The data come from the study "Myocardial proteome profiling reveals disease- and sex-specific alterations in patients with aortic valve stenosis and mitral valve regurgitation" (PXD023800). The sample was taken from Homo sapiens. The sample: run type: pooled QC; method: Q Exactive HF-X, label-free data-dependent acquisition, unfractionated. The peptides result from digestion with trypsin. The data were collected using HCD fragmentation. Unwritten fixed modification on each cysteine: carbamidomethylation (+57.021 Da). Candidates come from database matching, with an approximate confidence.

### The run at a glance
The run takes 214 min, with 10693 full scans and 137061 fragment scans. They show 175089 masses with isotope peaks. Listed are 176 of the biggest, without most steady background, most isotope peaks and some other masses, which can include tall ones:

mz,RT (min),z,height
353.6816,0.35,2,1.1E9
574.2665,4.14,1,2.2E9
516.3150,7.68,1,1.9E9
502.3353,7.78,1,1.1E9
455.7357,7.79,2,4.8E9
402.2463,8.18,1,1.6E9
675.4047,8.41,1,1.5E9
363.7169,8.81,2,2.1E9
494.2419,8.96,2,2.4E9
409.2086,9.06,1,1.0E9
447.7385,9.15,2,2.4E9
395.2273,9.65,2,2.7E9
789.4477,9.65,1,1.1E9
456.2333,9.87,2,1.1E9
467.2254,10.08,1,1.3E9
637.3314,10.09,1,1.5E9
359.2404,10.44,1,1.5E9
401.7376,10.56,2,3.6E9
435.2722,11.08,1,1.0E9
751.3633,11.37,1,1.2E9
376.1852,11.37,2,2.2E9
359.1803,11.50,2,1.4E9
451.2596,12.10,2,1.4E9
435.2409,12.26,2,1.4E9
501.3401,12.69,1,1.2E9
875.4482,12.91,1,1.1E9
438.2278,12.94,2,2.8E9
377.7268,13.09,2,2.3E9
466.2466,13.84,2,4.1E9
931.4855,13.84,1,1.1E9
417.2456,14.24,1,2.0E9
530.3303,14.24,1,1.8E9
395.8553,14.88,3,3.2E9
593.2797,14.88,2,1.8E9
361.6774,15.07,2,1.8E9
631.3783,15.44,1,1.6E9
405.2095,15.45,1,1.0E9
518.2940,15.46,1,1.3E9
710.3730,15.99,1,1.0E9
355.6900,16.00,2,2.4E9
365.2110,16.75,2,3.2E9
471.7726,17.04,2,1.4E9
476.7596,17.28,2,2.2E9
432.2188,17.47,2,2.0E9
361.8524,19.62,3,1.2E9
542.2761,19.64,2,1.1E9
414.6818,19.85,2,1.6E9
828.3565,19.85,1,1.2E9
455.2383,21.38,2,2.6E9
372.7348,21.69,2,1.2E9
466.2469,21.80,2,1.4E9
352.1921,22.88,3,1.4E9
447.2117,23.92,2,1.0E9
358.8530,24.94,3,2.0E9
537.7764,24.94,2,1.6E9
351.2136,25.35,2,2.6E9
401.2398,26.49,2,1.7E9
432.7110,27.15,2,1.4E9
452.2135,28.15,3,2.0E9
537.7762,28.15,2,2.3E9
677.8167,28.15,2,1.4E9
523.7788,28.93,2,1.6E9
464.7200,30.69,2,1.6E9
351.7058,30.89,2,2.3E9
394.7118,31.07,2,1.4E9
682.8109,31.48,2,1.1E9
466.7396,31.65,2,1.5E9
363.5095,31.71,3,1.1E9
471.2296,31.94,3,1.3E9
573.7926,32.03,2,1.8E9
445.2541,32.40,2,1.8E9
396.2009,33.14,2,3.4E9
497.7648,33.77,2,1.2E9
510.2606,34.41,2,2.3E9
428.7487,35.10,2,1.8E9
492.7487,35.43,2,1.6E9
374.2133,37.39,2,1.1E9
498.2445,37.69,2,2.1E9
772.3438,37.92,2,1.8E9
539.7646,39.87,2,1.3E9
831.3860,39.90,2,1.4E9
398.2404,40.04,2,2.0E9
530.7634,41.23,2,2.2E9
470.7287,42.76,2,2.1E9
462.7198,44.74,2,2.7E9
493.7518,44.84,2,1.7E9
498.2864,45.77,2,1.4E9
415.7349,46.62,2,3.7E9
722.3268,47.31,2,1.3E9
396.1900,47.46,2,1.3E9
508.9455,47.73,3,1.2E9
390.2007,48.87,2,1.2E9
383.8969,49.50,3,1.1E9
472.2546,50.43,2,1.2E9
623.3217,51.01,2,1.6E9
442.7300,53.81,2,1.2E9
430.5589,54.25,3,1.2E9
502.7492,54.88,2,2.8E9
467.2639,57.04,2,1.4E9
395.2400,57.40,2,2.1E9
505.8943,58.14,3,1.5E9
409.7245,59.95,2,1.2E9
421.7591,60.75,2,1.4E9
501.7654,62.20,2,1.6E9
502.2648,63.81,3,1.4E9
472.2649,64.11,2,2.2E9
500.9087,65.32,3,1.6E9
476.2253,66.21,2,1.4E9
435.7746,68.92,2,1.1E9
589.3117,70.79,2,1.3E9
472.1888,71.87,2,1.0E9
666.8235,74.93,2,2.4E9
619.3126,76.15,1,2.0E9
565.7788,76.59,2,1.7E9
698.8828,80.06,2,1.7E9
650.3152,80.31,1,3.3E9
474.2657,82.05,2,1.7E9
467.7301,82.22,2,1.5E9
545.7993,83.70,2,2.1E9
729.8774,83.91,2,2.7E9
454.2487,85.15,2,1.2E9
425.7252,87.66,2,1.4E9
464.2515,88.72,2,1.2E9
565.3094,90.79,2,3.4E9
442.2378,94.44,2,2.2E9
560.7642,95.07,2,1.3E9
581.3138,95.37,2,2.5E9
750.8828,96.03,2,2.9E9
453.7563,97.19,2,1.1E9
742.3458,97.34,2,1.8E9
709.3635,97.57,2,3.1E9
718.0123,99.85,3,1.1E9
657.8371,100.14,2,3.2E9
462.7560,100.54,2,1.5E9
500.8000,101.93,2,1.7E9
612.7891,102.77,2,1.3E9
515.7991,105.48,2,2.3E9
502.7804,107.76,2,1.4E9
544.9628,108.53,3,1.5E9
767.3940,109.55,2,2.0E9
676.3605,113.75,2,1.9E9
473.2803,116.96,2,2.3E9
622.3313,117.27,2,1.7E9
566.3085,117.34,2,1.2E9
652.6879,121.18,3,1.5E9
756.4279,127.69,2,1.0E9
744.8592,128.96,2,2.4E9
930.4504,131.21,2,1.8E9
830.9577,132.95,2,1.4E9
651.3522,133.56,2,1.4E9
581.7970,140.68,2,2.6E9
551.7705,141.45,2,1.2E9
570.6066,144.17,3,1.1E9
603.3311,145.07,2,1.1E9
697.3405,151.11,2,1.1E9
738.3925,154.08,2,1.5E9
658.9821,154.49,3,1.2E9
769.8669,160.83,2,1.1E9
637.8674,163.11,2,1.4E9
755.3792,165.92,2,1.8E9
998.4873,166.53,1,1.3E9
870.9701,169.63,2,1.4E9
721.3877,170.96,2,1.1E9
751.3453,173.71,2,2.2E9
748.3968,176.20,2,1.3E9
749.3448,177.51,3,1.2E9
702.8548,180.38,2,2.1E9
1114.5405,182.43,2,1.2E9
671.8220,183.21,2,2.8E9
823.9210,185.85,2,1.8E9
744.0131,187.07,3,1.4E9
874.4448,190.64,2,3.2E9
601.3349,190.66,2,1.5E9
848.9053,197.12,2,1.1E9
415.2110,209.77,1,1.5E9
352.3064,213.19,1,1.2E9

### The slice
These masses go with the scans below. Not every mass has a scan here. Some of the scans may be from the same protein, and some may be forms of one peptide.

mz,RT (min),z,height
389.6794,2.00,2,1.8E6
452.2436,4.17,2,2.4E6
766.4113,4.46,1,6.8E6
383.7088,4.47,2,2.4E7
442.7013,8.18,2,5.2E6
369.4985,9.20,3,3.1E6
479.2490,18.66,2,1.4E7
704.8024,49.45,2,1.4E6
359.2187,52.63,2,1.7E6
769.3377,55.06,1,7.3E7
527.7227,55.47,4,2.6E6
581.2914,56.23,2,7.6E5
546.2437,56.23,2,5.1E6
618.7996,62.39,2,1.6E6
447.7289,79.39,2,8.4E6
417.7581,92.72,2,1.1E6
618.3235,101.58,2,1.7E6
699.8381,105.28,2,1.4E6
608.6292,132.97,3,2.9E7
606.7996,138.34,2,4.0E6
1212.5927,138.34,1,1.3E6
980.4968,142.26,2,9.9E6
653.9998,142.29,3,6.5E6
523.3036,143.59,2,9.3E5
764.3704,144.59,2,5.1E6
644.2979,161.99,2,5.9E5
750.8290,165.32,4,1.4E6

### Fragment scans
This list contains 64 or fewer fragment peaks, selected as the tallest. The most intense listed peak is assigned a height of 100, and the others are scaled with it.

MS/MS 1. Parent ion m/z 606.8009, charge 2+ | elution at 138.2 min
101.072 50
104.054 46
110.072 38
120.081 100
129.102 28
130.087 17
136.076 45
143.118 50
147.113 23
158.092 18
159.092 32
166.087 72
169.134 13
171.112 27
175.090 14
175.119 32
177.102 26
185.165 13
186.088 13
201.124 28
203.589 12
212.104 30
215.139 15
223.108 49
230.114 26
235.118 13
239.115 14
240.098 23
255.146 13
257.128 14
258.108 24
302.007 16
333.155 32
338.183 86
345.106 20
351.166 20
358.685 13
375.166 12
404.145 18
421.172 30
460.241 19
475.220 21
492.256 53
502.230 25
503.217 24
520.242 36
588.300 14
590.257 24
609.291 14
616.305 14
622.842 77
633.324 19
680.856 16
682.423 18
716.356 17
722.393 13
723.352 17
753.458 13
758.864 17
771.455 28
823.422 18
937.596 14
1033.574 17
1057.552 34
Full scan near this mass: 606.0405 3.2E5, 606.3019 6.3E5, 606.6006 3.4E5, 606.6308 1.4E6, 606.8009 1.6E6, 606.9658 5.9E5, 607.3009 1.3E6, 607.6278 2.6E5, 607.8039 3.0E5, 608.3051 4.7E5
Candidate: QEYVLTQQGF
How sure: 99%
Marked peaks:
101.072 50 a1
104.054 46 none
110.072 38 none
120.081 100 F immonium
129.102 28 none
130.087 17 none
136.076 45 Y immonium
143.118 50 none
147.113 23 none
158.092 18 none
159.092 32 none
166.087 72 y1
169.134 13 none
171.112 27 none
175.090 14 none
175.119 32 none
177.102 26 none
185.165 13 none
186.088 13 none
201.124 28 none
203.589 12 none
212.104 30 none
215.139 15 none
223.108 49 y2
230.114 26 a2
235.118 13 none
239.115 14 none
240.098 23 b2-H2O
255.146 13 none
257.128 14 none
258.108 24 b2
302.007 16 none
333.155 32 y3-H2O
338.183 86 none
345.106 20 none
351.166 20 y3
358.685 13 none
375.166 12 none
404.145 18 b3-NH3
421.172 30 b3
460.241 19 none
475.220 21 none
492.256 53 none
502.230 25 b4-H2O
503.217 24 b4-NH3
520.242 36 b4
588.300 14 none
590.257 24 none
609.291 14 none
616.305 14 b5-NH3
622.842 77 none
633.324 19 b5
680.856 16 none
682.423 18 none
716.356 17 b6-H2O
722.393 13 none
723.352 17 none
753.458 13 none
758.864 17 none
771.455 28 none
823.422 18 none
937.596 14 none
1033.574 17 none
1057.552 34 none

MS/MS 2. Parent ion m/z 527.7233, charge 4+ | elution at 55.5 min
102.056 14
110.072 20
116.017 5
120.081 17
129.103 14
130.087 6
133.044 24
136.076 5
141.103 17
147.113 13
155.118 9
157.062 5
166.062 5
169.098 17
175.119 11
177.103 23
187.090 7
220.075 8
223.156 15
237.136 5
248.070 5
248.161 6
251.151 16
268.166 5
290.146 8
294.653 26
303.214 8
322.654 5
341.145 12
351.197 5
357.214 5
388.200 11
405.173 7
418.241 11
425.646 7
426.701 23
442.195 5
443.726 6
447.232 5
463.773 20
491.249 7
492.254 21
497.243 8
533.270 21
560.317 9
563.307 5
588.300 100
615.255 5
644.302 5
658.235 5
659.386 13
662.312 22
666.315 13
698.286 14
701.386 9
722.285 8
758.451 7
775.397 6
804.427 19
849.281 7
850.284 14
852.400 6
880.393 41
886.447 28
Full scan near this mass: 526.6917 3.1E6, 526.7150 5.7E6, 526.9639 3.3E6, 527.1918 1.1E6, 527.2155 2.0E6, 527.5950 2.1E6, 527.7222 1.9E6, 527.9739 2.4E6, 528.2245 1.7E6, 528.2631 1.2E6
Candidate: CSQEDHCLTSDLEDDRK
How sure: 90%
Marked peaks:
102.056 14 E immonium
110.072 20 H immonium
116.017 5 none
120.081 17 none
129.103 14 y1-H2O
130.087 6 y1-NH3
133.044 24 a1
136.076 5 none
141.103 17 none
147.113 13 y1
155.118 9 none
157.062 5 none
166.062 5 none
169.098 17 none
175.119 11 none
177.103 23 none
187.090 7 none
220.075 8 a2
223.156 15 none
237.136 5 none
248.070 5 b2
248.161 6 none
251.151 16 none
268.166 5 none
290.146 8 none
294.653 26 none
303.214 8 y2
322.654 5 y5-H2O^2
341.145 12 none
351.197 5 none
357.214 5 none
388.200 11 y6^2
405.173 7 none
418.241 11 y3
425.646 7 none
426.701 23 none
442.195 5 none
443.726 6 none
447.232 5 none
463.773 20 none
491.249 7 none
492.254 21 none
497.243 8 none
533.270 21 y4
560.317 9 none
563.307 5 none
588.300 100 none
615.255 5 none
644.302 5 y5-H2O
658.235 5 b11-H2O^2
659.386 13 none
662.312 22 y5
666.315 13 none
698.286 14 none
701.386 9 none
722.285 8 none
758.451 7 none
775.397 6 y6
804.427 19 none
849.281 7 none
850.284 14 none
852.400 6 none
880.393 41 none
886.447 28 none
Likely interfering peptide: GAPAVVISQGR, charge 2, m/z 527.81; its peaks: y1 at 175.119, y4 at 447.232, y5 at 560.317, y6 at 659.386, y7 at 758.451

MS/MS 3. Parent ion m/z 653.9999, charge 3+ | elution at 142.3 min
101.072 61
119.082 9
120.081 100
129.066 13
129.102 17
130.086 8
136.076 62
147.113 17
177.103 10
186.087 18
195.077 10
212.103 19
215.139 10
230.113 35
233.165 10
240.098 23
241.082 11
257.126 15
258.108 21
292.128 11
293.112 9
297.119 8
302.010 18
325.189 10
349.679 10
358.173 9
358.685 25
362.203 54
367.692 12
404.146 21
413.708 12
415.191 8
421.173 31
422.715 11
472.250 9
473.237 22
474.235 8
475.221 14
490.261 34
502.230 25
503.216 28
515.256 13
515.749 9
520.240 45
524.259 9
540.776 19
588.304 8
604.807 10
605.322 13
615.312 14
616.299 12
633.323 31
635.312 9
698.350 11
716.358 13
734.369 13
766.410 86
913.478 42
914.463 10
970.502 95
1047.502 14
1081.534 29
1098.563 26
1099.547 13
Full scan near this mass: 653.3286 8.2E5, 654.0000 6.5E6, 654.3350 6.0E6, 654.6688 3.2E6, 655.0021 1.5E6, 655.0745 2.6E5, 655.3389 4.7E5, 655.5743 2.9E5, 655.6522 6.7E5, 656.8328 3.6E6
Against scan 1, this peptide measures about 747.39 Da heavier. Recurring here: that scan's b2, b3, b4 and b5. Shifted by that mass: that scan's y1 to 913.478 (y8 here), y2 to 970.502 (y9 here), y3 to 1098.563 (y10 here).
Candidate: QEYVLTQQGFIYQGSAK
How sure: 99%
Marked peaks:
101.072 61 a1
119.082 9 none
120.081 100 F immonium
129.066 13 none
129.102 17 y1-H2O
130.086 8 y1-NH3
136.076 62 Y immonium
147.113 17 y1
177.103 10 none
186.087 18 int(QG)
195.077 10 none
212.103 19 none
215.139 10 int(LT)
230.113 35 a2
233.165 10 none
240.098 23 b2-H2O
241.082 11 b2-NH3
257.126 15 int(QQ)
258.108 21 b2
292.128 11 int(YQ)
293.112 9 int(EY)
297.119 8 none
302.010 18 none
325.189 10 none
349.679 10 none
358.173 9 int(TQQ)
358.685 25 none
362.203 54 y4
367.692 12 none
404.146 21 b3-NH3
413.708 12 none
415.191 8 int(TQQG)
421.173 31 b3
422.715 11 none
472.250 9 y5-H2O
473.237 22 y5-NH3
474.235 8 none
475.221 14 none
490.261 34 y5
502.230 25 b4-H2O
503.216 28 b4-NH3
515.256 13 none
515.749 9 none
520.240 45 b4
524.259 9 none
540.776 19 y10-H2O^2
588.304 8 none
604.807 10 y11-H2O^2
605.322 13 none
615.312 14 b5-H2O
616.299 12 b5-NH3
633.323 31 b5
635.312 9 y6-H2O
698.350 11 none
716.358 13 b6-H2O
734.369 13 b6
766.410 86 y7
913.478 42 y8
914.463 10 none
970.502 95 y9
1047.502 14 b9
1081.534 29 y10-NH3
1098.563 26 y10
1099.547 13 none

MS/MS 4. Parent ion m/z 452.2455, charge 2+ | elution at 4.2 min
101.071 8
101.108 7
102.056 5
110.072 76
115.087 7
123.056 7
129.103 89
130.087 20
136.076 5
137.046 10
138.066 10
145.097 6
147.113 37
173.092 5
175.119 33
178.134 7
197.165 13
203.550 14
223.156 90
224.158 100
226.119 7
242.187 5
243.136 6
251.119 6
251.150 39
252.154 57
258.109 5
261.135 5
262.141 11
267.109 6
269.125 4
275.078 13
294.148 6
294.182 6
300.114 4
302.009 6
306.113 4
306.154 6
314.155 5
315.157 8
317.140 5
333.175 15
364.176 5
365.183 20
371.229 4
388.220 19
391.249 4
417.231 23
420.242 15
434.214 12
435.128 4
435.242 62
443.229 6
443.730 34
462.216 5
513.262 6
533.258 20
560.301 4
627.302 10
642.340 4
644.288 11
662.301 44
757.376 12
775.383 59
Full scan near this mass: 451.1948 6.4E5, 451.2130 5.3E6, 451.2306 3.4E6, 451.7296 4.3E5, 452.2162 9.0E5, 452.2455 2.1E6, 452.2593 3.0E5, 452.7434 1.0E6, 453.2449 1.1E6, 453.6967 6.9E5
Candidate: KLEAEADK
How sure: 99%
Marked peaks:
101.071 8 none
101.108 7 a1
102.056 5 E immonium
110.072 76 none
115.087 7 none
123.056 7 none
129.103 89 y1-H2O
130.087 20 y1-NH3
136.076 5 none
137.046 10 none
138.066 10 none
145.097 6 none
147.113 37 y1
173.092 5 none
175.119 33 none
178.134 7 none
197.165 13 none
203.550 14 none
223.156 90 none
224.158 100 none
226.119 7 none
242.187 5 b2
243.136 6 none
251.119 6 none
251.150 39 none
252.154 57 none
258.109 5 none
261.135 5 none
262.141 11 y2
267.109 6 none
269.125 4 none
275.078 13 none
294.148 6 none
294.182 6 none
300.114 4 none
302.009 6 none
306.113 4 none
306.154 6 none
314.155 5 none
315.157 8 none
317.140 5 none
333.175 15 y3
364.176 5 none
365.183 20 none
371.229 4 b3
388.220 19 none
391.249 4 none
417.231 23 none
420.242 15 none
434.214 12 none
435.128 4 none
435.242 62 none
443.229 6 none
443.730 34 p-NH3^2
462.216 5 y4
513.262 6 none
533.258 20 y5
560.301 4 none
627.302 10 none
642.340 4 b6
644.288 11 y6-H2O
662.301 44 y6
757.376 12 b7
775.383 59 y7

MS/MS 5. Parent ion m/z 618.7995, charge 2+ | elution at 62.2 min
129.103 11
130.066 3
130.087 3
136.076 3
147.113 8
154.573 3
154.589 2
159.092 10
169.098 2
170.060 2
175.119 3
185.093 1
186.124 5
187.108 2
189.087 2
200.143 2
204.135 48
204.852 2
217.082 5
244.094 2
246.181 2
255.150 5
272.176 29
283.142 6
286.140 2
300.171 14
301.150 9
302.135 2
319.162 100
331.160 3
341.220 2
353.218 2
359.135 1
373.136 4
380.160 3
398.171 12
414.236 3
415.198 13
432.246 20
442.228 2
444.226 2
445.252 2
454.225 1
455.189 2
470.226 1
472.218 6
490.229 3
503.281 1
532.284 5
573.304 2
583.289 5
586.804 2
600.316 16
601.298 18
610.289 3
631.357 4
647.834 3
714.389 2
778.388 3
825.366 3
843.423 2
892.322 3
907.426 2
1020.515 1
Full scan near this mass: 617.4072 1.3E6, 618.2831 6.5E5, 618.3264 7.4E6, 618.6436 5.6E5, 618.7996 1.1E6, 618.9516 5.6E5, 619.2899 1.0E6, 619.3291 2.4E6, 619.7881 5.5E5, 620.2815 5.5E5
Candidate: SELEM(+15.99)VSGNVR
How sure: 90%
Marked peaks:
129.103 11 none
130.066 3 none
130.087 3 none
136.076 3 none
147.113 8 none
154.573 3 none
154.589 2 none
159.092 10 none
169.098 2 none
170.060 2 none
175.119 3 y1
185.093 1 none
186.124 5 none
187.108 2 none
189.087 2 a2
200.143 2 none
204.135 48 none
204.852 2 none
217.082 5 b2
244.094 2 none
246.181 2 none
255.150 5 none
272.176 29 none
283.142 6 none
286.140 2 none
300.171 14 none
301.150 9 none
302.135 2 none
319.162 100 none
331.160 3 none
341.220 2 none
353.218 2 none
359.135 1 none
373.136 4 none
380.160 3 none
398.171 12 none
414.236 3 none
415.198 13 none
432.246 20 none
442.228 2 none
444.226 2 none
445.252 2 y4
454.225 1 none
455.189 2 none
470.226 1 none
472.218 6 none
490.229 3 none
503.281 1 none
532.284 5 y5
573.304 2 none
583.289 5 none
586.804 2 none
600.316 16 none
601.298 18 none
610.289 3 p-NH3^2
631.357 4 y6
647.834 3 none
714.389 2 y7-CH4SO
778.388 3 y7
825.366 3 none
843.423 2 none
892.322 3 none
907.426 2 y8
1020.515 1 y9

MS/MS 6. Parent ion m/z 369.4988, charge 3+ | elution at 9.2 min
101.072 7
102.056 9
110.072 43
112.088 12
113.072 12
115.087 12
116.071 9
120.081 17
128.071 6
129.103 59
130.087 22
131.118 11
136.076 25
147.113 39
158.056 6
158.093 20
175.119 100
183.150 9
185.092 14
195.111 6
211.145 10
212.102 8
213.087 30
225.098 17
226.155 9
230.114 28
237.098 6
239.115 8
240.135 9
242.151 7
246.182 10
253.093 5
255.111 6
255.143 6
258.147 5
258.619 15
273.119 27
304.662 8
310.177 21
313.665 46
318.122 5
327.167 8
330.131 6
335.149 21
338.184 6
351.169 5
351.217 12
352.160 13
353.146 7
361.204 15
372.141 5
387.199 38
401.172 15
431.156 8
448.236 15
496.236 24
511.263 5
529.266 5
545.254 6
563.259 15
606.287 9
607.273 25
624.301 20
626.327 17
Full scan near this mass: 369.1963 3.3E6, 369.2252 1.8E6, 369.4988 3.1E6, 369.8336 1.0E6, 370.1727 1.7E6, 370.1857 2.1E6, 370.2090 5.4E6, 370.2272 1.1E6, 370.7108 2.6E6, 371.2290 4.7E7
Candidate: DHHT(-18.01)ADLCR
How sure: 65%
Lower-ranked matches: D(-18.01)HHTADLCR (confidence 15%)
The fragments leave the site open.
Marked peaks for the first candidate:
101.072 7 none
102.056 9 none
110.072 43 H immonium
112.088 12 R-NH3 immonium
113.072 12 none
115.087 12 none
116.071 9 none
120.081 17 none
128.071 6 none
129.103 59 none
130.087 22 none
131.118 11 none
136.076 25 none
147.113 39 none
158.056 6 none
158.093 20 y1-NH3
175.119 100 y1
183.150 9 none
185.092 14 none
195.111 6 none
211.145 10 none
212.102 8 none
213.087 30 none
225.098 17 a2
226.155 9 none
230.114 28 none
237.098 6 b4^2
239.115 8 none
240.135 9 none
242.151 7 none
246.182 10 none
253.093 5 b2
255.111 6 none
255.143 6 none
258.147 5 none
258.619 15 none
273.119 27 none
304.662 8 none
310.177 21 none
313.665 46 none
318.122 5 y2-NH3
327.167 8 none
330.131 6 b6^2
335.149 21 y2
338.184 6 none
351.169 5 none
351.217 12 none
352.160 13 none
353.146 7 none
361.204 15 none
372.141 5 b3-H2O
387.199 38 none
401.172 15 none
431.156 8 none
448.236 15 y3
496.236 24 y8^2
511.263 5 none
529.266 5 none
545.254 6 y4-H2O
563.259 15 y4
606.287 9 none
607.273 25 none
624.301 20 none
626.327 17 none

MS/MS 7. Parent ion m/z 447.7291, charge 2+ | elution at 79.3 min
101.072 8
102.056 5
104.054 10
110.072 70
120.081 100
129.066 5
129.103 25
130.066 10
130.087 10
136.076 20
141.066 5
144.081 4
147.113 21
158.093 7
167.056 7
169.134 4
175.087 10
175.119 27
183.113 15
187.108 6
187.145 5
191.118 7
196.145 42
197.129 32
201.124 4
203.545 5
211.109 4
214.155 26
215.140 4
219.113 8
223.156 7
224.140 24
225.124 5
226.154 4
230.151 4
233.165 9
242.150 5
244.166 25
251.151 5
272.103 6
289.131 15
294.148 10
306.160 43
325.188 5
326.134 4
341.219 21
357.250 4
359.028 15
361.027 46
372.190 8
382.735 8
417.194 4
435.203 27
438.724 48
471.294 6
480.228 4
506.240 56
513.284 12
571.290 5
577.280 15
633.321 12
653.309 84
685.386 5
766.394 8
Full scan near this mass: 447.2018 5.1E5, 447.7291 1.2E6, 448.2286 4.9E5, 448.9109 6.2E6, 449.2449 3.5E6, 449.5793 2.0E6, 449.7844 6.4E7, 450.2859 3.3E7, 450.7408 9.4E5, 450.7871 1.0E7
Candidate: QLFAEMR
How sure: 99%
Marked peaks:
101.072 8 a1
102.056 5 E immonium
104.054 10 M immonium
110.072 70 none
120.081 100 F immonium
129.066 5 none
129.103 25 none
130.066 10 none
130.087 10 none
136.076 20 none
141.066 5 none
144.081 4 none
147.113 21 none
158.093 7 y1-NH3
167.056 7 none
169.134 4 none
175.087 10 none
175.119 27 y1
183.113 15 none
187.108 6 none
187.145 5 none
191.118 7 int(FA-CO)
196.145 42 none
197.129 32 none
201.124 4 none
203.545 5 none
211.109 4 none
214.155 26 a2
215.140 4 none
219.113 8 int(FA)
223.156 7 none
224.140 24 b2-H2O
225.124 5 b2-NH3
226.154 4 none
230.151 4 none
233.165 9 none
242.150 5 b2
244.166 25 none
251.151 5 none
272.103 6 none
289.131 15 y2-NH3
294.148 10 none
306.160 43 y2
325.188 5 none
326.134 4 none
341.219 21 none
357.250 4 none
359.028 15 none
361.027 46 none
372.190 8 b3-NH3
382.735 8 none
417.194 4 y3-H2O
435.203 27 y3
438.724 48 p-H2O^2
471.294 6 none
480.228 4 none
506.240 56 y4
513.284 12 none
571.290 5 b5-H2O
577.280 15 none
633.321 12 none
653.309 84 y5
685.386 5 none
766.394 8 y6

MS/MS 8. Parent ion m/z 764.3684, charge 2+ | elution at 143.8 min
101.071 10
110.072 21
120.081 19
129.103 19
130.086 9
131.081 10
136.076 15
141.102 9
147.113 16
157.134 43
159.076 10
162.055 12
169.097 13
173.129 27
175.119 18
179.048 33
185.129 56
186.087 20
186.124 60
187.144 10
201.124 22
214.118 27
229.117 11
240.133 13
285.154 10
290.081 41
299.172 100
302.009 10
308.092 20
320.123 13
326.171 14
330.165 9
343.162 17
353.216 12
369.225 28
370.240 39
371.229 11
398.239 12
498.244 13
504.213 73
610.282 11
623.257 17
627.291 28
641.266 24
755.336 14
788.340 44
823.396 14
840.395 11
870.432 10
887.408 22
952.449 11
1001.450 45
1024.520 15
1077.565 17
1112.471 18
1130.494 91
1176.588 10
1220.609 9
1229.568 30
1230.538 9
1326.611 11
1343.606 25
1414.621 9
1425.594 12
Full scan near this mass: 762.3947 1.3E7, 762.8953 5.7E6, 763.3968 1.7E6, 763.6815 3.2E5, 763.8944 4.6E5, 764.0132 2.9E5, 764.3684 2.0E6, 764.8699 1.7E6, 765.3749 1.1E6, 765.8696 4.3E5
Candidate: LANVENVFHPVEC
How sure: 99%
Marked peaks:
101.071 10 none
110.072 21 H immonium
120.081 19 F immonium
129.103 19 none
130.086 9 none
131.081 10 none
136.076 15 none
141.102 9 none
147.113 16 none
157.134 43 a2
159.076 10 none
162.055 12 none
169.097 13 none
173.129 27 none
175.119 18 none
179.048 33 y1
185.129 56 b2
186.087 20 int(AN)
186.124 60 int(NV-CO)
187.144 10 none
201.124 22 int(VE-CO)
214.118 27 int(NV)
229.117 11 int(VE)
240.133 13 none
285.154 10 int(ANV)
290.081 41 y2-H2O
299.172 100 b3
302.009 10 none
308.092 20 y2
320.123 13 none
326.171 14 int(PVE)
330.165 9 none
343.162 17 int(NVE)
353.216 12 none
369.225 28 none
370.240 39 none
371.229 11 none
398.239 12 b4
498.244 13 int(NVFH)
504.213 73 y4
610.282 11 none
623.257 17 y5-H2O
627.291 28 none
641.266 24 y5
755.336 14 none
788.340 44 y6
823.396 14 none
840.395 11 none
870.432 10 b8-NH3
887.408 22 y7
952.449 11 none
1001.450 45 y8
1024.520 15 b9
1077.565 17 none
1112.471 18 none
1130.494 91 y9
1176.588 10 none
1220.609 9 none
1229.568 30 y10
1230.538 9 none
1326.611 11 none
1343.606 25 y11
1414.621 9 none
1425.594 12 none

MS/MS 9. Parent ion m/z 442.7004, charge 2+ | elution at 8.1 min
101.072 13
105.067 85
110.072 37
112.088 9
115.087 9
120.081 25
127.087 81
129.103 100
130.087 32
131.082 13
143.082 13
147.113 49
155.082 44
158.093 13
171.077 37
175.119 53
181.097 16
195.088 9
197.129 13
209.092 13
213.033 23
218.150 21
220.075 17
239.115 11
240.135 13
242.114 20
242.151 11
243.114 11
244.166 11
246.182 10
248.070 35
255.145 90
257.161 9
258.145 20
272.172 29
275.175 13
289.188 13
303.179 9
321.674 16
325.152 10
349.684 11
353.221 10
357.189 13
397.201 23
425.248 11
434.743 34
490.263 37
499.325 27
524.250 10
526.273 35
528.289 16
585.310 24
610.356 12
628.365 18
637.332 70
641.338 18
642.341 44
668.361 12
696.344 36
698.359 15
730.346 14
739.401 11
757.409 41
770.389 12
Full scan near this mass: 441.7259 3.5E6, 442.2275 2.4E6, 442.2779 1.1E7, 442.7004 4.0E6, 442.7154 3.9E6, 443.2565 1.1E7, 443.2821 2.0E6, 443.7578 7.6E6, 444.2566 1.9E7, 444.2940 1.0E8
Candidate: SCFSQQK
How sure: 95%
Marked peaks:
101.072 13 Q immonium
105.067 85 none
110.072 37 none
112.088 9 none
115.087 9 none
120.081 25 F immonium
127.087 81 none
129.103 100 y1-H2O
130.087 32 y1-NH3
131.082 13 none
143.082 13 none
147.113 49 y1
155.082 44 none
158.093 13 none
171.077 37 none
175.119 53 none
181.097 16 none
195.088 9 none
197.129 13 none
209.092 13 none
213.033 23 none
218.150 21 none
220.075 17 a2
239.115 11 none
240.135 13 none
242.114 20 none
242.151 11 none
243.114 11 none
244.166 11 none
246.182 10 none
248.070 35 b2
255.145 90 none
257.161 9 y2-H2O
258.145 20 y2-NH3
272.172 29 none
275.175 13 y2
289.188 13 none
303.179 9 none
321.674 16 none
325.152 10 none
349.684 11 none
353.221 10 none
357.189 13 none
397.201 23 none
425.248 11 none
434.743 34 none
490.263 37 y4
499.325 27 none
524.250 10 none
526.273 35 none
528.289 16 none
585.310 24 none
610.356 12 none
628.365 18 none
637.332 70 y5
641.338 18 none
642.341 44 none
668.361 12 none
696.344 36 none
698.359 15 none
730.346 14 none
739.401 11 none
757.409 41 none
770.389 12 none

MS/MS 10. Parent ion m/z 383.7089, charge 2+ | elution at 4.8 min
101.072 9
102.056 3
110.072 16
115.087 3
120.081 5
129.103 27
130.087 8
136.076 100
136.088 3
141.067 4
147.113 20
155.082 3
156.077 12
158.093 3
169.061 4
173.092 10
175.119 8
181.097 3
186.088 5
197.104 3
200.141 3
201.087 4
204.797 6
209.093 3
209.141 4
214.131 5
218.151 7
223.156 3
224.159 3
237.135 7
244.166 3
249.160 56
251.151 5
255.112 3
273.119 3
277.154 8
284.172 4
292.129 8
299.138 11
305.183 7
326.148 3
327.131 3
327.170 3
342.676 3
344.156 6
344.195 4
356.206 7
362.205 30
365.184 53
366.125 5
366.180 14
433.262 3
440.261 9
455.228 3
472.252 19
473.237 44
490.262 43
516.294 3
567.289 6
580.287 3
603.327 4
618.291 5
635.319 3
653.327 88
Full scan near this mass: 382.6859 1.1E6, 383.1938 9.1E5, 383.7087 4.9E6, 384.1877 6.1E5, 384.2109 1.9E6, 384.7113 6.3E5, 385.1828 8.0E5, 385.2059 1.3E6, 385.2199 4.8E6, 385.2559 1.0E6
Against scan 3, this peptide measures about 1193.57 Da lighter. Recurring here: scan 3's y1, y4 and y5.
Candidate: IYQGSAK
How sure: 99%
Marked peaks:
101.072 9 Q immonium
102.056 3 none
110.072 16 none
115.087 3 none
120.081 5 none
129.103 27 y1-H2O
130.087 8 y1-NH3
136.076 100 Y immonium
136.088 3 none
141.067 4 none
147.113 20 y1
155.082 3 none
156.077 12 none
158.093 3 int(QG-CO)
169.061 4 none
173.092 10 y4-NH3^2
175.119 8 none
181.097 3 none
186.088 5 int(QG)
197.104 3 none
200.141 3 y2-H2O
201.087 4 none
204.797 6 none
209.093 3 none
209.141 4 none
214.131 5 none
218.151 7 y2
223.156 3 none
224.159 3 none
237.135 7 none
244.166 3 none
249.160 56 a2
251.151 5 none
255.112 3 int(QGS-H2O)
273.119 3 int(QGS)
277.154 8 b2
284.172 4 none
292.129 8 int(YQ)
299.138 11 none
305.183 7 y3
326.148 3 none
327.131 3 none
327.170 3 y6^2
342.676 3 none
344.156 6 int(QGSA)
344.195 4 y4-H2O
356.206 7 none
362.205 30 y4
365.184 53 none
366.125 5 none
366.180 14 none
433.262 3 none
440.261 9 none
455.228 3 none
472.252 19 y5-H2O
473.237 44 y5-NH3
490.262 43 y5
516.294 3 none
567.289 6 none
580.287 3 none
603.327 4 none
618.291 5 none
635.319 3 y6-H2O
653.327 88 y6

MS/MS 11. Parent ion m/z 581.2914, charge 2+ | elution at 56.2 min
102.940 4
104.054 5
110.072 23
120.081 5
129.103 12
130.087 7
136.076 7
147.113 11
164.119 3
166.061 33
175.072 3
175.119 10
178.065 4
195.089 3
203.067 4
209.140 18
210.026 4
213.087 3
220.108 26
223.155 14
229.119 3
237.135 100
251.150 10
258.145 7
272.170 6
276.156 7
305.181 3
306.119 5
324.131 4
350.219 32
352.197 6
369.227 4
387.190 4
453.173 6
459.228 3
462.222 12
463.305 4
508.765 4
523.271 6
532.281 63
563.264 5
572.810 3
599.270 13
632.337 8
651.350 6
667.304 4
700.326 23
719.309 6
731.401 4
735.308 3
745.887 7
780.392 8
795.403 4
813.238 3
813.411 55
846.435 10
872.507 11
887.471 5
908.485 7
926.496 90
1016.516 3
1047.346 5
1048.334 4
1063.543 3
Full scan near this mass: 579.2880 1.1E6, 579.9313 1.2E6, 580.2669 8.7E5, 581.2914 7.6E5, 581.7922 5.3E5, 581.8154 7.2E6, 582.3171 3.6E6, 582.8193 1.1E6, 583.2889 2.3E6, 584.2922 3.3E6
Candidate: SDIDVNAAASAK
How sure: 90%
Marked peaks:
102.940 4 none
104.054 5 none
110.072 23 none
120.081 5 none
129.103 12 y1-H2O
130.087 7 y1-NH3
136.076 7 none
147.113 11 y1
164.119 3 none
166.061 33 none
175.072 3 a2
175.119 10 none
178.065 4 none
195.089 3 none
203.067 4 b2
209.140 18 none
210.026 4 none
213.087 3 none
220.108 26 none
223.155 14 none
229.119 3 none
237.135 100 none
251.150 10 none
258.145 7 none
272.170 6 none
276.156 7 none
305.181 3 y3
306.119 5 none
324.131 4 none
350.219 32 none
352.197 6 none
369.227 4 none
387.190 4 none
453.173 6 none
459.228 3 none
462.222 12 none
463.305 4 none
508.765 4 none
523.271 6 none
532.281 63 none
563.264 5 none
572.810 3 none
599.270 13 none
632.337 8 y7
651.350 6 none
667.304 4 none
700.326 23 none
719.309 6 none
731.401 4 y8
735.308 3 none
745.887 7 none
780.392 8 none
795.403 4 none
813.238 3 none
813.411 55 none
846.435 10 y9
872.507 11 none
887.471 5 none
908.485 7 none
926.496 90 none
1016.516 3 none
1047.346 5 none
1048.334 4 none
1063.543 3 none

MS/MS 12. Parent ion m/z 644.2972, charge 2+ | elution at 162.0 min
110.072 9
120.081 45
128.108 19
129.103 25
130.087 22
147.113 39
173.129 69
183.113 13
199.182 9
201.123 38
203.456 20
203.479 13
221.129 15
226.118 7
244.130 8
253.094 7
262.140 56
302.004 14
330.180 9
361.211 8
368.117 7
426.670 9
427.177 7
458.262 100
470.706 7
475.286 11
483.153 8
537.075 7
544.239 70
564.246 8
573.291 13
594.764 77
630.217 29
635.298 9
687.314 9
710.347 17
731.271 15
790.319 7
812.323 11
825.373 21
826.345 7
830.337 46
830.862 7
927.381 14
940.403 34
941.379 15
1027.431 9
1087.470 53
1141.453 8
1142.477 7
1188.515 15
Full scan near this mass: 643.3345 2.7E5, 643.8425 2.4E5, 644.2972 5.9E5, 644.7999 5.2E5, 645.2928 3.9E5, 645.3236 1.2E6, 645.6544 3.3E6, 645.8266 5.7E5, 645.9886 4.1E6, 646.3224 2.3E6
Candidate: VTFDDHDPVDK
How sure: 99%
Marked peaks:
110.072 9 H immonium
120.081 45 F immonium
128.108 19 none
129.103 25 y1-H2O
130.087 22 y1-NH3
147.113 39 y1
173.129 69 a2
183.113 13 b2-H2O
199.182 9 none
201.123 38 b2
203.456 20 none
203.479 13 none
221.129 15 none
226.118 7 none
244.130 8 y2-H2O
253.094 7 int(DH)
262.140 56 y2
302.004 14 none
330.180 9 b3-H2O
361.211 8 y3
368.117 7 none
426.670 9 none
427.177 7 none
458.262 100 y4
470.706 7 y8^2
475.286 11 none
483.153 8 none
537.075 7 none
544.239 70 y9^2
564.246 8 none
573.291 13 y5
594.764 77 y10^2
630.217 29 none
635.298 9 p-H2O^2
687.314 9 none
710.347 17 y6
731.271 15 none
790.319 7 none
812.323 11 b7-H2O
825.373 21 y7
826.345 7 none
830.337 46 b7
830.862 7 none
927.381 14 b8
940.403 34 y8
941.379 15 none
1027.431 9 none
1087.470 53 y9
1141.453 8 none
1142.477 7 none
1188.515 15 y10

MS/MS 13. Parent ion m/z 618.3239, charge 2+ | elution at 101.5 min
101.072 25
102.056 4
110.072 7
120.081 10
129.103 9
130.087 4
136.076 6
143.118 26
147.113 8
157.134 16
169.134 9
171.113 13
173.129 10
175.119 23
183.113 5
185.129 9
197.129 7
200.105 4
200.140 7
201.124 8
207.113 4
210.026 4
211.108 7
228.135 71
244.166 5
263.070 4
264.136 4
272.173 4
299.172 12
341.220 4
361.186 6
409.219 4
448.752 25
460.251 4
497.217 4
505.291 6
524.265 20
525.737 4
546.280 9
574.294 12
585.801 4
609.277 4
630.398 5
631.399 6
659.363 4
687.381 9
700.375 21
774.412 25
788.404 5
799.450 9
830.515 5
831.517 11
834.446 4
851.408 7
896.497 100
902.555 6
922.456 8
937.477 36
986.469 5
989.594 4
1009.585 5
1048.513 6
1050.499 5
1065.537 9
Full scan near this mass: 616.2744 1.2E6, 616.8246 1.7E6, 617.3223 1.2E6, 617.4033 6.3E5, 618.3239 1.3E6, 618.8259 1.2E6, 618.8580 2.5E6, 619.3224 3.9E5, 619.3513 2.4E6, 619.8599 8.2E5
Candidate: GIQYSLNVADR
How sure: 99%
Marked peaks:
101.072 25 Q immonium
102.056 4 none
110.072 7 none
120.081 10 none
129.103 9 none
130.087 4 none
136.076 6 Y immonium
143.118 26 a2
147.113 8 none
157.134 16 none
169.134 9 none
171.113 13 b2
173.129 10 none
175.119 23 y1
183.113 5 none
185.129 9 none
197.129 7 none
200.105 4 none
200.140 7 none
201.124 8 none
207.113 4 none
210.026 4 none
211.108 7 none
228.135 71 none
244.166 5 none
263.070 4 none
264.136 4 none
272.173 4 none
299.172 12 b3
341.220 4 none
361.186 6 y3
409.219 4 none
448.752 25 none
460.251 4 y4
497.217 4 none
505.291 6 none
524.265 20 y9-H2O^2
525.737 4 none
546.280 9 none
574.294 12 y5
585.801 4 none
609.277 4 none
630.398 5 none
631.399 6 none
659.363 4 none
687.381 9 y6
700.375 21 none
774.412 25 y7
788.404 5 none
799.450 9 none
830.515 5 none
831.517 11 none
834.446 4 none
851.408 7 none
896.497 100 none
902.555 6 none
922.456 8 none
937.477 36 y8
986.469 5 none
989.594 4 none
1009.585 5 none
1048.513 6 y9-NH3
1050.499 5 none
1065.537 9 y9
Likely interfering peptide: LNIPVSQVNPR, charge 2, m/z 618.86; its peaks: b2 at 228.135, y2 at 272.173, b3 at 341.220, y6 at 700.375, y8 at 896.497, y9 at 1009.585

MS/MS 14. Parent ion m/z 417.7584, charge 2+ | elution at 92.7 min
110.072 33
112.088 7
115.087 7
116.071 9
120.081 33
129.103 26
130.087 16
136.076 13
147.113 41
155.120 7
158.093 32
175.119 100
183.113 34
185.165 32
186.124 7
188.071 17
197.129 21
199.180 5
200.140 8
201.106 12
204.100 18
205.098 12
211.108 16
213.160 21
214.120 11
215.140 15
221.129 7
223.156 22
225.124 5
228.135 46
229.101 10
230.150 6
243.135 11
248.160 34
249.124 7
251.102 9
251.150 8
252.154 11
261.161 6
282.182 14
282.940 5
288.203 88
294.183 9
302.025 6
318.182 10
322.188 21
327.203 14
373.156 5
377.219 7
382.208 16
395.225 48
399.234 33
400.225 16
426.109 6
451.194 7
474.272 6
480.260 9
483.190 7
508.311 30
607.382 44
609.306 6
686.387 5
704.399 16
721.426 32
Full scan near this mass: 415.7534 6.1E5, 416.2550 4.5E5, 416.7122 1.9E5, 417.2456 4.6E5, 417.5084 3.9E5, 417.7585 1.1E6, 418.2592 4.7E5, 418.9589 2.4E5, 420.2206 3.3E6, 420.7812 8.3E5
Candidate: LNVIFTK
How sure: 95%
Marked peaks:
110.072 33 none
112.088 7 none
115.087 7 none
116.071 9 none
120.081 33 F immonium
129.103 26 y1-H2O
130.087 16 y1-NH3
136.076 13 none
147.113 41 y1
155.120 7 none
158.093 32 none
175.119 100 none
183.113 34 none
185.165 32 none
186.124 7 none
188.071 17 none
197.129 21 none
199.180 5 none
200.140 8 a2
201.106 12 none
204.100 18 none
205.098 12 none
211.108 16 b2-NH3
213.160 21 none
214.120 11 none
215.140 15 none
221.129 7 none
223.156 22 none
225.124 5 none
228.135 46 b2
229.101 10 none
230.150 6 y2-H2O
243.135 11 none
248.160 34 y2
249.124 7 none
251.102 9 none
251.150 8 none
252.154 11 none
261.161 6 none
282.182 14 none
282.940 5 none
288.203 88 none
294.183 9 none
302.025 6 none
318.182 10 none
322.188 21 none
327.203 14 b3
373.156 5 none
377.219 7 y3-H2O
382.208 16 none
395.225 48 y3
399.234 33 none
400.225 16 none
426.109 6 none
451.194 7 none
474.272 6 int(NVIF)
480.260 9 none
483.190 7 none
508.311 30 y4
607.382 44 y5
609.306 6 none
686.387 5 none
704.399 16 y6-NH3
721.426 32 y6

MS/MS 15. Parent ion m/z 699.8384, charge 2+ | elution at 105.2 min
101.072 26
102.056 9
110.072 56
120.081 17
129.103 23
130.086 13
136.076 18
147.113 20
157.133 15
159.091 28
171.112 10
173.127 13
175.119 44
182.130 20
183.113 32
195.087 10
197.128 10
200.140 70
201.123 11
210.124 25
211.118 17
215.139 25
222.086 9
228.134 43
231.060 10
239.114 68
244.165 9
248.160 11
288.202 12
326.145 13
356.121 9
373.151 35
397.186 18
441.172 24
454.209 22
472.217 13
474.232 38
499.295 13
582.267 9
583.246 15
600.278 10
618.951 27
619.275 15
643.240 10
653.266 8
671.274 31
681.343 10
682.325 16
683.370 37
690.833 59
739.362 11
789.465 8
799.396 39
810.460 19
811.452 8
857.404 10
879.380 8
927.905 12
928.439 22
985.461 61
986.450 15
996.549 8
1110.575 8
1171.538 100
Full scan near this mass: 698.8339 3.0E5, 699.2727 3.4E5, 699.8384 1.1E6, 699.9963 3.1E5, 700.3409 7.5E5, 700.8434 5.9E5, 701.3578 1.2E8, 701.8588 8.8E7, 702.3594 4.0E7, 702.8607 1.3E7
Candidate: QVWGEVPEPSDR
How sure: 99%
Marked peaks:
101.072 26 a1
102.056 9 E immonium
110.072 56 none
120.081 17 none
129.103 23 none
130.086 13 none
136.076 18 none
147.113 20 none
157.133 15 none
159.091 28 W immonium
171.112 10 none
173.127 13 none
175.119 44 y1
182.130 20 none
183.113 32 none
195.087 10 none
197.128 10 int(VP)
200.140 70 a2
201.123 11 none
210.124 25 b2-H2O
211.118 17 none
215.139 25 none
222.086 9 none
228.134 43 b2
231.060 10 none
239.114 68 none
244.165 9 none
248.160 11 none
288.202 12 none
326.145 13 none
356.121 9 none
373.151 35 int(WGE)
397.186 18 b3-NH3
441.172 24 none
454.209 22 b4-NH3
472.217 13 int(VWGE)
474.232 38 y4
499.295 13 none
582.267 9 b5-H2O
583.246 15 b5-NH3
600.278 10 b5
618.951 27 none
619.275 15 none
643.240 10 none
653.266 8 none
671.274 31 none
681.343 10 b6-H2O
682.325 16 b6-NH3
683.370 37 none
690.833 59 p-H2O^2
739.362 11 none
789.465 8 none
799.396 39 y7
810.460 19 none
811.452 8 none
857.404 10 none
879.380 8 none
927.905 12 none
928.439 22 y8
985.461 61 y9
986.450 15 none
996.549 8 none
1110.575 8 none
1171.538 100 y10

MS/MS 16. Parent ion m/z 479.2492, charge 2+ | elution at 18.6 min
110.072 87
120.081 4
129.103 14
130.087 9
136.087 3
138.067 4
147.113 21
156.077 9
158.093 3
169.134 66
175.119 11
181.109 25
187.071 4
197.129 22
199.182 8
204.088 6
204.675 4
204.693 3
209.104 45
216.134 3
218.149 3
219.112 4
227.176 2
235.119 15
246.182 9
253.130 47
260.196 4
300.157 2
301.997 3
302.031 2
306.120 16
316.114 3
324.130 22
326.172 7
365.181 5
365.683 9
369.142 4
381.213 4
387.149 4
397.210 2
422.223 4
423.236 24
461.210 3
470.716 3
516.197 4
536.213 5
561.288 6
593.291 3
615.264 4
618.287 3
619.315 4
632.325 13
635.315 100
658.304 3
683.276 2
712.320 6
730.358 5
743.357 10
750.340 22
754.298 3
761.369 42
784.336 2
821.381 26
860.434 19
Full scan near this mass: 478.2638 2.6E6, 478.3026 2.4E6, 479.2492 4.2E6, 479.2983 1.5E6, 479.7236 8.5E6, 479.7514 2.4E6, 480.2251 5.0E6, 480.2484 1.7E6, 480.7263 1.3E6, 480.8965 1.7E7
Candidate: PVEAGEEVK
How sure: 99%
Marked peaks:
110.072 87 none
120.081 4 none
129.103 14 y1-H2O
130.087 9 y1-NH3
136.087 3 none
138.067 4 none
147.113 21 y1
156.077 9 none
158.093 3 none
169.134 66 a2
175.119 11 none
181.109 25 none
187.071 4 none
197.129 22 b2
199.182 8 none
204.088 6 none
204.675 4 none
204.693 3 none
209.104 45 none
216.134 3 none
218.149 3 none
219.112 4 none
227.176 2 none
235.119 15 none
246.182 9 y2
253.130 47 none
260.196 4 none
300.157 2 int(VEA)
301.997 3 none
302.031 2 none
306.120 16 none
316.114 3 int(GEE)
324.130 22 none
326.172 7 b3
365.181 5 none
365.683 9 none
369.142 4 none
381.213 4 none
387.149 4 int(EAGE)
397.210 2 b4
422.223 4 none
423.236 24 none
461.210 3 none
470.716 3 none
516.197 4 none
536.213 5 none
561.288 6 y5
593.291 3 none
615.264 4 none
618.287 3 none
619.315 4 none
632.325 13 y6
635.315 100 none
658.304 3 none
683.276 2 none
712.320 6 b7
730.358 5 none
743.357 10 y7-H2O
750.340 22 none
754.298 3 none
761.369 42 y7
784.336 2 none
821.381 26 none
860.434 19 y8

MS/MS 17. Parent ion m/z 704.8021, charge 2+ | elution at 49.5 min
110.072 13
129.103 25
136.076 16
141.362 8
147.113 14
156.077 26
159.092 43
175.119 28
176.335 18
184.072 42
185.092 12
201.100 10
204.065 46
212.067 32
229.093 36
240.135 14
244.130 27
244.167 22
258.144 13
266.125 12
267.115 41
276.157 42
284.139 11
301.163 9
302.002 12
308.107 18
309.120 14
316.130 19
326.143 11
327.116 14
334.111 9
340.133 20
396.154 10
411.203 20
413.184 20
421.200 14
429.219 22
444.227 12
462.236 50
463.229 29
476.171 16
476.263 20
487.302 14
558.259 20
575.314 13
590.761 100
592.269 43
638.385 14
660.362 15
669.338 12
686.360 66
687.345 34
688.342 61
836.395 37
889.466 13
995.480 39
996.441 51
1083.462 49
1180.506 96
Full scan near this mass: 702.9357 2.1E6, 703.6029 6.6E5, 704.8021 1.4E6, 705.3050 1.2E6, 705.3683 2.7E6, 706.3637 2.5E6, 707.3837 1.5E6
Candidate: NNPSCMLESSNR
How sure: 99%
Marked peaks:
110.072 13 none
129.103 25 none
136.076 16 none
141.362 8 none
147.113 14 none
156.077 26 none
159.092 43 none
175.119 28 y1
176.335 18 none
184.072 42 none
185.092 12 none
201.100 10 a2
204.065 46 none
212.067 32 b2-NH3
229.093 36 b2
240.135 14 none
244.130 27 none
244.167 22 none
258.144 13 none
266.125 12 none
267.115 41 none
276.157 42 none
284.139 11 none
301.163 9 none
302.002 12 none
308.107 18 none
309.120 14 b3-NH3
316.130 19 none
326.143 11 b3
327.116 14 none
334.111 9 none
340.133 20 none
396.154 10 b4-NH3
411.203 20 none
413.184 20 b4
421.200 14 none
429.219 22 none
444.227 12 none
462.236 50 none
463.229 29 y4
476.171 16 none
476.263 20 none
487.302 14 none
558.259 20 none
575.314 13 none
590.761 100 y10^2
592.269 43 y5
638.385 14 none
660.362 15 none
669.338 12 none
686.360 66 none
687.345 34 y6-H2O
688.342 61 none
836.395 37 y7
889.466 13 none
995.480 39 none
996.441 51 y8
1083.462 49 y9
1180.506 96 y10

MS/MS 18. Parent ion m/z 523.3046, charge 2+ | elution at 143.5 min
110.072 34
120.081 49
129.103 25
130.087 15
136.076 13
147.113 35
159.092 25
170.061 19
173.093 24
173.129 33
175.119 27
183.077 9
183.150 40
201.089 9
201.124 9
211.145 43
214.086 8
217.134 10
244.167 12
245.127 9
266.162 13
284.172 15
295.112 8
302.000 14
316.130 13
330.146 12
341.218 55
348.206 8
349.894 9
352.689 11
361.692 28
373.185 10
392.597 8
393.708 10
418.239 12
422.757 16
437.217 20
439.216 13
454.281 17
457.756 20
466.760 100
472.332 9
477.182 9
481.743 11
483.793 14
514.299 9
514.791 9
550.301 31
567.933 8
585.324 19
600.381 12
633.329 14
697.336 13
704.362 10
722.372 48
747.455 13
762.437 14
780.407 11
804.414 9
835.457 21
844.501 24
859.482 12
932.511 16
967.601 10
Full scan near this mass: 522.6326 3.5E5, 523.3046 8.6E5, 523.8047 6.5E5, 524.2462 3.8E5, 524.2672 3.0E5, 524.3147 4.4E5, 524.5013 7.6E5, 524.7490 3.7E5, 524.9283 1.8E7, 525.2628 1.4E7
Candidate: LPLHMGLHK
How sure: 99%
Marked peaks:
110.072 34 H immonium
120.081 49 none
129.103 25 y1-H2O
130.087 15 y1-NH3
136.076 13 none
147.113 35 y1
159.092 25 none
170.061 19 none
173.093 24 none
173.129 33 none
175.119 27 none
183.077 9 none
183.150 40 a2
201.089 9 none
201.124 9 none
211.145 43 b2
214.086 8 none
217.134 10 none
244.167 12 none
245.127 9 none
266.162 13 y2-H2O
284.172 15 y2
295.112 8 none
302.000 14 none
316.130 13 none
330.146 12 none
341.218 55 none
348.206 8 int(PLH)
349.894 9 none
352.689 11 none
361.692 28 y6^2
373.185 10 none
392.597 8 none
393.708 10 none
418.239 12 y7^2
422.757 16 none
437.217 20 none
439.216 13 int(LHMG)
454.281 17 y4
457.756 20 none
466.760 100 y8^2
472.332 9 none
477.182 9 none
481.743 11 none
483.793 14 none
514.299 9 p-H2O^2
514.791 9 p-NH3^2
550.301 31 none
567.933 8 none
585.324 19 y5
600.381 12 none
633.329 14 none
697.336 13 none
704.362 10 none
722.372 48 y6
747.455 13 none
762.437 14 b7
780.407 11 none
804.414 9 none
835.457 21 y7
844.501 24 none
859.482 12 none
932.511 16 y8
967.601 10 none

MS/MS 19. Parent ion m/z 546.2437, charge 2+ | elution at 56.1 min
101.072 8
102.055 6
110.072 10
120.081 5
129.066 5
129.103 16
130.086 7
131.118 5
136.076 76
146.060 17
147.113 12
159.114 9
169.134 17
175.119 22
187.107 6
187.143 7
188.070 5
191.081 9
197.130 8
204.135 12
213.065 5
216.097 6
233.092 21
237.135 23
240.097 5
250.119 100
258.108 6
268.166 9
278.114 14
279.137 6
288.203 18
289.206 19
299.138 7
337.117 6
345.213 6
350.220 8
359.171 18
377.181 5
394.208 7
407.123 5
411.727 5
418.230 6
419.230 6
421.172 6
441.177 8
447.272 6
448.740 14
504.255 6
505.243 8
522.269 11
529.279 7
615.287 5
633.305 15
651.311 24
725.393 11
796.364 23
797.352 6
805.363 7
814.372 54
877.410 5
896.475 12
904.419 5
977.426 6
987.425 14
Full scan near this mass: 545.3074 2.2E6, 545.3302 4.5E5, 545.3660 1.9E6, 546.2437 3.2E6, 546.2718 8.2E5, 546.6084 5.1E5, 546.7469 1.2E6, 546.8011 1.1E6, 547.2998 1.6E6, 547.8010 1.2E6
Candidate: NYYEQW(+3.99)GK
How sure: 90%
Marked peaks:
101.072 8 Q immonium
102.055 6 E immonium
110.072 10 none
120.081 5 none
129.066 5 none
129.103 16 y1-H2O
130.086 7 y1-NH3
131.118 5 none
136.076 76 Y immonium
146.060 17 none
147.113 12 y1
159.114 9 none
169.134 17 none
175.119 22 none
187.107 6 y2-NH3
187.143 7 none
188.070 5 none
191.081 9 none
197.130 8 none
204.135 12 y2
213.065 5 none
216.097 6 none
233.092 21 none
237.135 23 none
240.097 5 int(EQ-H2O)
250.119 100 a2
258.108 6 int(EQ)
268.166 9 none
278.114 14 b2
279.137 6 none
288.203 18 none
289.206 19 none
299.138 7 none
337.117 6 none
345.213 6 none
350.220 8 none
359.171 18 none
377.181 5 y3-NH3
394.208 7 y3
407.123 5 none
411.727 5 none
418.230 6 none
419.230 6 none
421.172 6 int(YEQ)
441.177 8 b3
447.272 6 none
448.740 14 none
504.255 6 y4-H2O
505.243 8 y4-NH3
522.269 11 y4
529.279 7 none
615.287 5 none
633.305 15 y5-H2O
651.311 24 y5
725.393 11 none
796.364 23 y6-H2O
797.352 6 y6-NH3
805.363 7 none
814.372 54 y6
877.410 5 none
896.475 12 none
904.419 5 none
977.426 6 y7
987.425 14 none

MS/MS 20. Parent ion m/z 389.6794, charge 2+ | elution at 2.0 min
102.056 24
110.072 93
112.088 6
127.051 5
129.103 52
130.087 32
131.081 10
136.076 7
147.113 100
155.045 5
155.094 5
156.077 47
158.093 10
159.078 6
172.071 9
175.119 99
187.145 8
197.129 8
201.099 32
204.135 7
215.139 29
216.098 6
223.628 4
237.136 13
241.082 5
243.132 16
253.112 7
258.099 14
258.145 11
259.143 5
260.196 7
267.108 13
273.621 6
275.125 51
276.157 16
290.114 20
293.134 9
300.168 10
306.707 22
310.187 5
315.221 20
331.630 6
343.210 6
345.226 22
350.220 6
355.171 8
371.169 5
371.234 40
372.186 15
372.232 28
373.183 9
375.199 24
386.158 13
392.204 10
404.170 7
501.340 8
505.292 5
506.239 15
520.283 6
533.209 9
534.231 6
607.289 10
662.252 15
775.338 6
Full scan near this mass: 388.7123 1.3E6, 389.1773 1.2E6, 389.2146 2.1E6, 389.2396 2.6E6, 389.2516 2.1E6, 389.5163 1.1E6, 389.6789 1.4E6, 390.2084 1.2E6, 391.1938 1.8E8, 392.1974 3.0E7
Candidate: GNTMAER
How sure: 90%
Marked peaks:
102.056 24 E immonium
110.072 93 none
112.088 6 R-NH3 immonium
127.051 5 none
129.103 52 none
130.087 32 none
131.081 10 none
136.076 7 none
147.113 100 none
155.045 5 b2-NH3
155.094 5 none
156.077 47 none
158.093 10 y1-NH3
159.078 6 none
172.071 9 b2
175.119 99 y1
187.145 8 none
197.129 8 none
201.099 32 none
204.135 7 none
215.139 29 none
216.098 6 none
223.628 4 none
237.136 13 none
241.082 5 none
243.132 16 none
253.112 7 none
258.099 14 none
258.145 11 none
259.143 5 none
260.196 7 none
267.108 13 none
273.621 6 none
275.125 51 none
276.157 16 none
290.114 20 none
293.134 9 none
300.168 10 none
306.707 22 none
310.187 5 none
315.221 20 none
331.630 6 none
343.210 6 none
345.226 22 none
350.220 6 none
355.171 8 none
371.169 5 none
371.234 40 none
372.186 15 none
372.232 28 none
373.183 9 none
375.199 24 y3
386.158 13 none
392.204 10 none
404.170 7 none
501.340 8 none
505.292 5 none
506.239 15 y4
520.283 6 none
533.209 9 none
534.231 6 none
607.289 10 y5
662.252 15 none
775.338 6 none

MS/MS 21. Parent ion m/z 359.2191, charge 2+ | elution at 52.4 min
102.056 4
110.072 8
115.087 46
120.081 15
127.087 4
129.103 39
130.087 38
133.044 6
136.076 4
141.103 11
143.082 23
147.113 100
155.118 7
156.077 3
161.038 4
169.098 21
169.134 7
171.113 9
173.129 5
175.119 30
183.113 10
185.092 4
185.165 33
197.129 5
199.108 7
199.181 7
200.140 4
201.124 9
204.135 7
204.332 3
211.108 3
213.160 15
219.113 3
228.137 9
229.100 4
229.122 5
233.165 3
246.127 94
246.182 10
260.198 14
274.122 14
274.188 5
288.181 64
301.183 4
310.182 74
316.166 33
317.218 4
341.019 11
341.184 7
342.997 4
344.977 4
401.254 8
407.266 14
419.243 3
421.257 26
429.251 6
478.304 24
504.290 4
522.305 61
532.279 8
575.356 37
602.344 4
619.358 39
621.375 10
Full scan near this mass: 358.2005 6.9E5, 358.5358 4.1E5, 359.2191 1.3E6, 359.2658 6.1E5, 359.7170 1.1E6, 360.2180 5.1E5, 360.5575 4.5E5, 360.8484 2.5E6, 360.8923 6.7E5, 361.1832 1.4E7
Candidate: AAPAFLK
How sure: 95%
Marked peaks:
102.056 4 none
110.072 8 none
115.087 46 a2
120.081 15 F immonium
127.087 4 none
129.103 39 y1-H2O
130.087 38 y1-NH3
133.044 6 none
136.076 4 none
141.103 11 none
143.082 23 b2
147.113 100 y1
155.118 7 none
156.077 3 none
161.038 4 none
169.098 21 none
169.134 7 none
171.113 9 none
173.129 5 none
175.119 30 none
183.113 10 none
185.092 4 none
185.165 33 none
197.129 5 none
199.108 7 none
199.181 7 none
200.140 4 none
201.124 9 none
204.135 7 none
204.332 3 none
211.108 3 none
213.160 15 none
219.113 3 none
228.137 9 none
229.100 4 none
229.122 5 none
233.165 3 none
246.127 94 none
246.182 10 none
260.198 14 y2
274.122 14 none
274.188 5 none
288.181 64 y5^2
301.183 4 none
310.182 74 none
316.166 33 int(PAF)
317.218 4 none
341.019 11 none
341.184 7 none
342.997 4 none
344.977 4 none
401.254 8 none
407.266 14 y3
419.243 3 none
421.257 26 none
429.251 6 int(PAFL)
478.304 24 y4
504.290 4 none
522.305 61 none
532.279 8 none
575.356 37 y5
602.344 4 none
619.358 39 none
621.375 10 none

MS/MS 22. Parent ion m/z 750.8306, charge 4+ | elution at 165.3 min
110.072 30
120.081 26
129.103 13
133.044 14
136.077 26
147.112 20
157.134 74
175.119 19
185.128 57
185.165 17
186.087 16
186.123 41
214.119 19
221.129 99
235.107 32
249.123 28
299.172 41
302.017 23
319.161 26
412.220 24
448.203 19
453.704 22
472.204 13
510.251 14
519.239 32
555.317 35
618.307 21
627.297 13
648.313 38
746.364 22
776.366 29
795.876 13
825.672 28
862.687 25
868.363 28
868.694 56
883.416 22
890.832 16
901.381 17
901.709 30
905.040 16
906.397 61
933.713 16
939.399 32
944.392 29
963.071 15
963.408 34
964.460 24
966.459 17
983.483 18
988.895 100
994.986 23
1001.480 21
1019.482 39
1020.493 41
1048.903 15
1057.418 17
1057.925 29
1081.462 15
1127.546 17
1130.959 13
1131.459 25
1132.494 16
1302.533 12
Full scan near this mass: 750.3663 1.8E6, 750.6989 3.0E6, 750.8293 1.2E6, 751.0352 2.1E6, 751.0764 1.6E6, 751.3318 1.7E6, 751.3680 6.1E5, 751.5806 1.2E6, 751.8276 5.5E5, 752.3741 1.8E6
Candidate: LANVENVFHPVECSYCHSESMMGFR
How sure: 99%
Marked peaks:
110.072 30 H immonium
120.081 26 F immonium
129.103 13 none
133.044 14 C(cam) immonium
136.077 26 Y immonium
147.112 20 none
157.134 74 a2
175.119 19 y1
185.128 57 b2
185.165 17 none
186.087 16 none
186.123 41 none
214.119 19 none
221.129 99 none
235.107 32 none
249.123 28 none
299.172 41 b3
302.017 23 none
319.161 26 none
412.220 24 none
448.203 19 none
453.704 22 none
472.204 13 none
510.251 14 y4
519.239 32 none
555.317 35 none
618.307 21 none
627.297 13 none
648.313 38 none
746.364 22 b13-H2O^2
776.366 29 none
795.876 13 none
825.672 28 none
862.687 25 none
868.363 28 y21^3
868.694 56 y21^3 iso1
883.416 22 none
890.832 16 y14^2
901.381 17 y22^3
901.709 30 y22^3 iso1
905.040 16 none
906.397 61 none
933.713 16 none
939.399 32 y23^3
944.392 29 y8
963.071 15 y24^3
963.408 34 y24^3 iso1
964.460 24 none
966.459 17 none
983.483 18 none
988.895 100 y16^2
994.986 23 none
1001.480 21 none
1019.482 39 none
1020.493 41 none
1048.903 15 y17-NH3^2
1057.418 17 y17^2
1057.925 29 y17^2 iso1
1081.462 15 y9
1127.546 17 none
1130.959 13 y18^2
1131.459 25 y18^2 iso1
1132.494 16 none
1302.533 12 b22-H2O^2

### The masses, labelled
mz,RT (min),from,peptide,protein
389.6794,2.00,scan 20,GNTMAER,DTNA
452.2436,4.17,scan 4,KLEAEADK,OMA1
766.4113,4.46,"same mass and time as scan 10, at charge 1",IYQGSAK,TGM2
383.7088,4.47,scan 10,IYQGSAK,TGM2
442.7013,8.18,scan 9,SCFSQQK,DTNA
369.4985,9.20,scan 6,DHHT(-18.01)ADLCR (uncertain),"TGM2, if the peptide is right"
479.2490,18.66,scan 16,PVEAGEEVK,TGM2
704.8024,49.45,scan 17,NNPSCMLESSNR,DTNA
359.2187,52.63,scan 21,AAPAFLK,DTNA
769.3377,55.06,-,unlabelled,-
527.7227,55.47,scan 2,CSQEDHCLTSDLEDDRK,LMCD1
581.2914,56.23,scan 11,SDIDVNAAASAK,CLASP1
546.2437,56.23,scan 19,NYYEQW(+3.99)GK,HNRNPA2B1
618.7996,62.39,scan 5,SELEM(+15.99)VSGNVR,TOM1
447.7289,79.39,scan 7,QLFAEMR,DTNA
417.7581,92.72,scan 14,LNVIFTK,CLASP1
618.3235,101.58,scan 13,GIQYSLNVADR,DTNA
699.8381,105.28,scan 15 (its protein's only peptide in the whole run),QVWGEVPEPSDR,UQCC4 (rests on one peptide)
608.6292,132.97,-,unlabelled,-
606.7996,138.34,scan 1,QEYVLTQQGF,TGM2
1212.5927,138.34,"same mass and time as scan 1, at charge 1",QEYVLTQQGF,TGM2
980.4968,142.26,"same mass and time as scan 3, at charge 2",QEYVLTQQGFIYQGSAK,TGM2
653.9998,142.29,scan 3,QEYVLTQQGFIYQGSAK,TGM2
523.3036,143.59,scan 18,LPLHMGLHK,TGM2
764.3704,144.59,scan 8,LANVENVFHPVEC,DTNA
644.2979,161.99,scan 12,VTFDDHDPVDK,HNRNPA2B1
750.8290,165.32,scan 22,LANVENVFHPVECSYCHSESMMGFR,DTNA

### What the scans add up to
- Scans 1, 3, 10, 16 and 18: 5 peptides of Protein-glutamine gamma-glutamyltransferase 2 (TGM2, P21980). These scans cover residues 157-173, 641-649 and 655-663 of its 687 residues. Scan 6 may belong here too.
- Scans 7, 8, 9, 13, 17, 20, 21 and 22: 8 peptides of Dystrobrevin alpha (DTNA, Q9Y4J8). These scans cover residues 9-15, 17-23, 196-202, 231-255, 382-388, 391-401 and 418-429 of its 743 residues.
- Scans 11 and 14: 2 peptides of CLIP-associating protein 1 (CLASP1, Q7Z460). These scans cover residues 216-222 and 600-611 of its 1538 residues.
- Scans 12 and 19: 2 peptides of Heterogeneous nuclear ribonucleoproteins A2/B1 (HNRNPA2B1, P22626). These scans cover residues 39-46 and 158-168 of its 353 residues.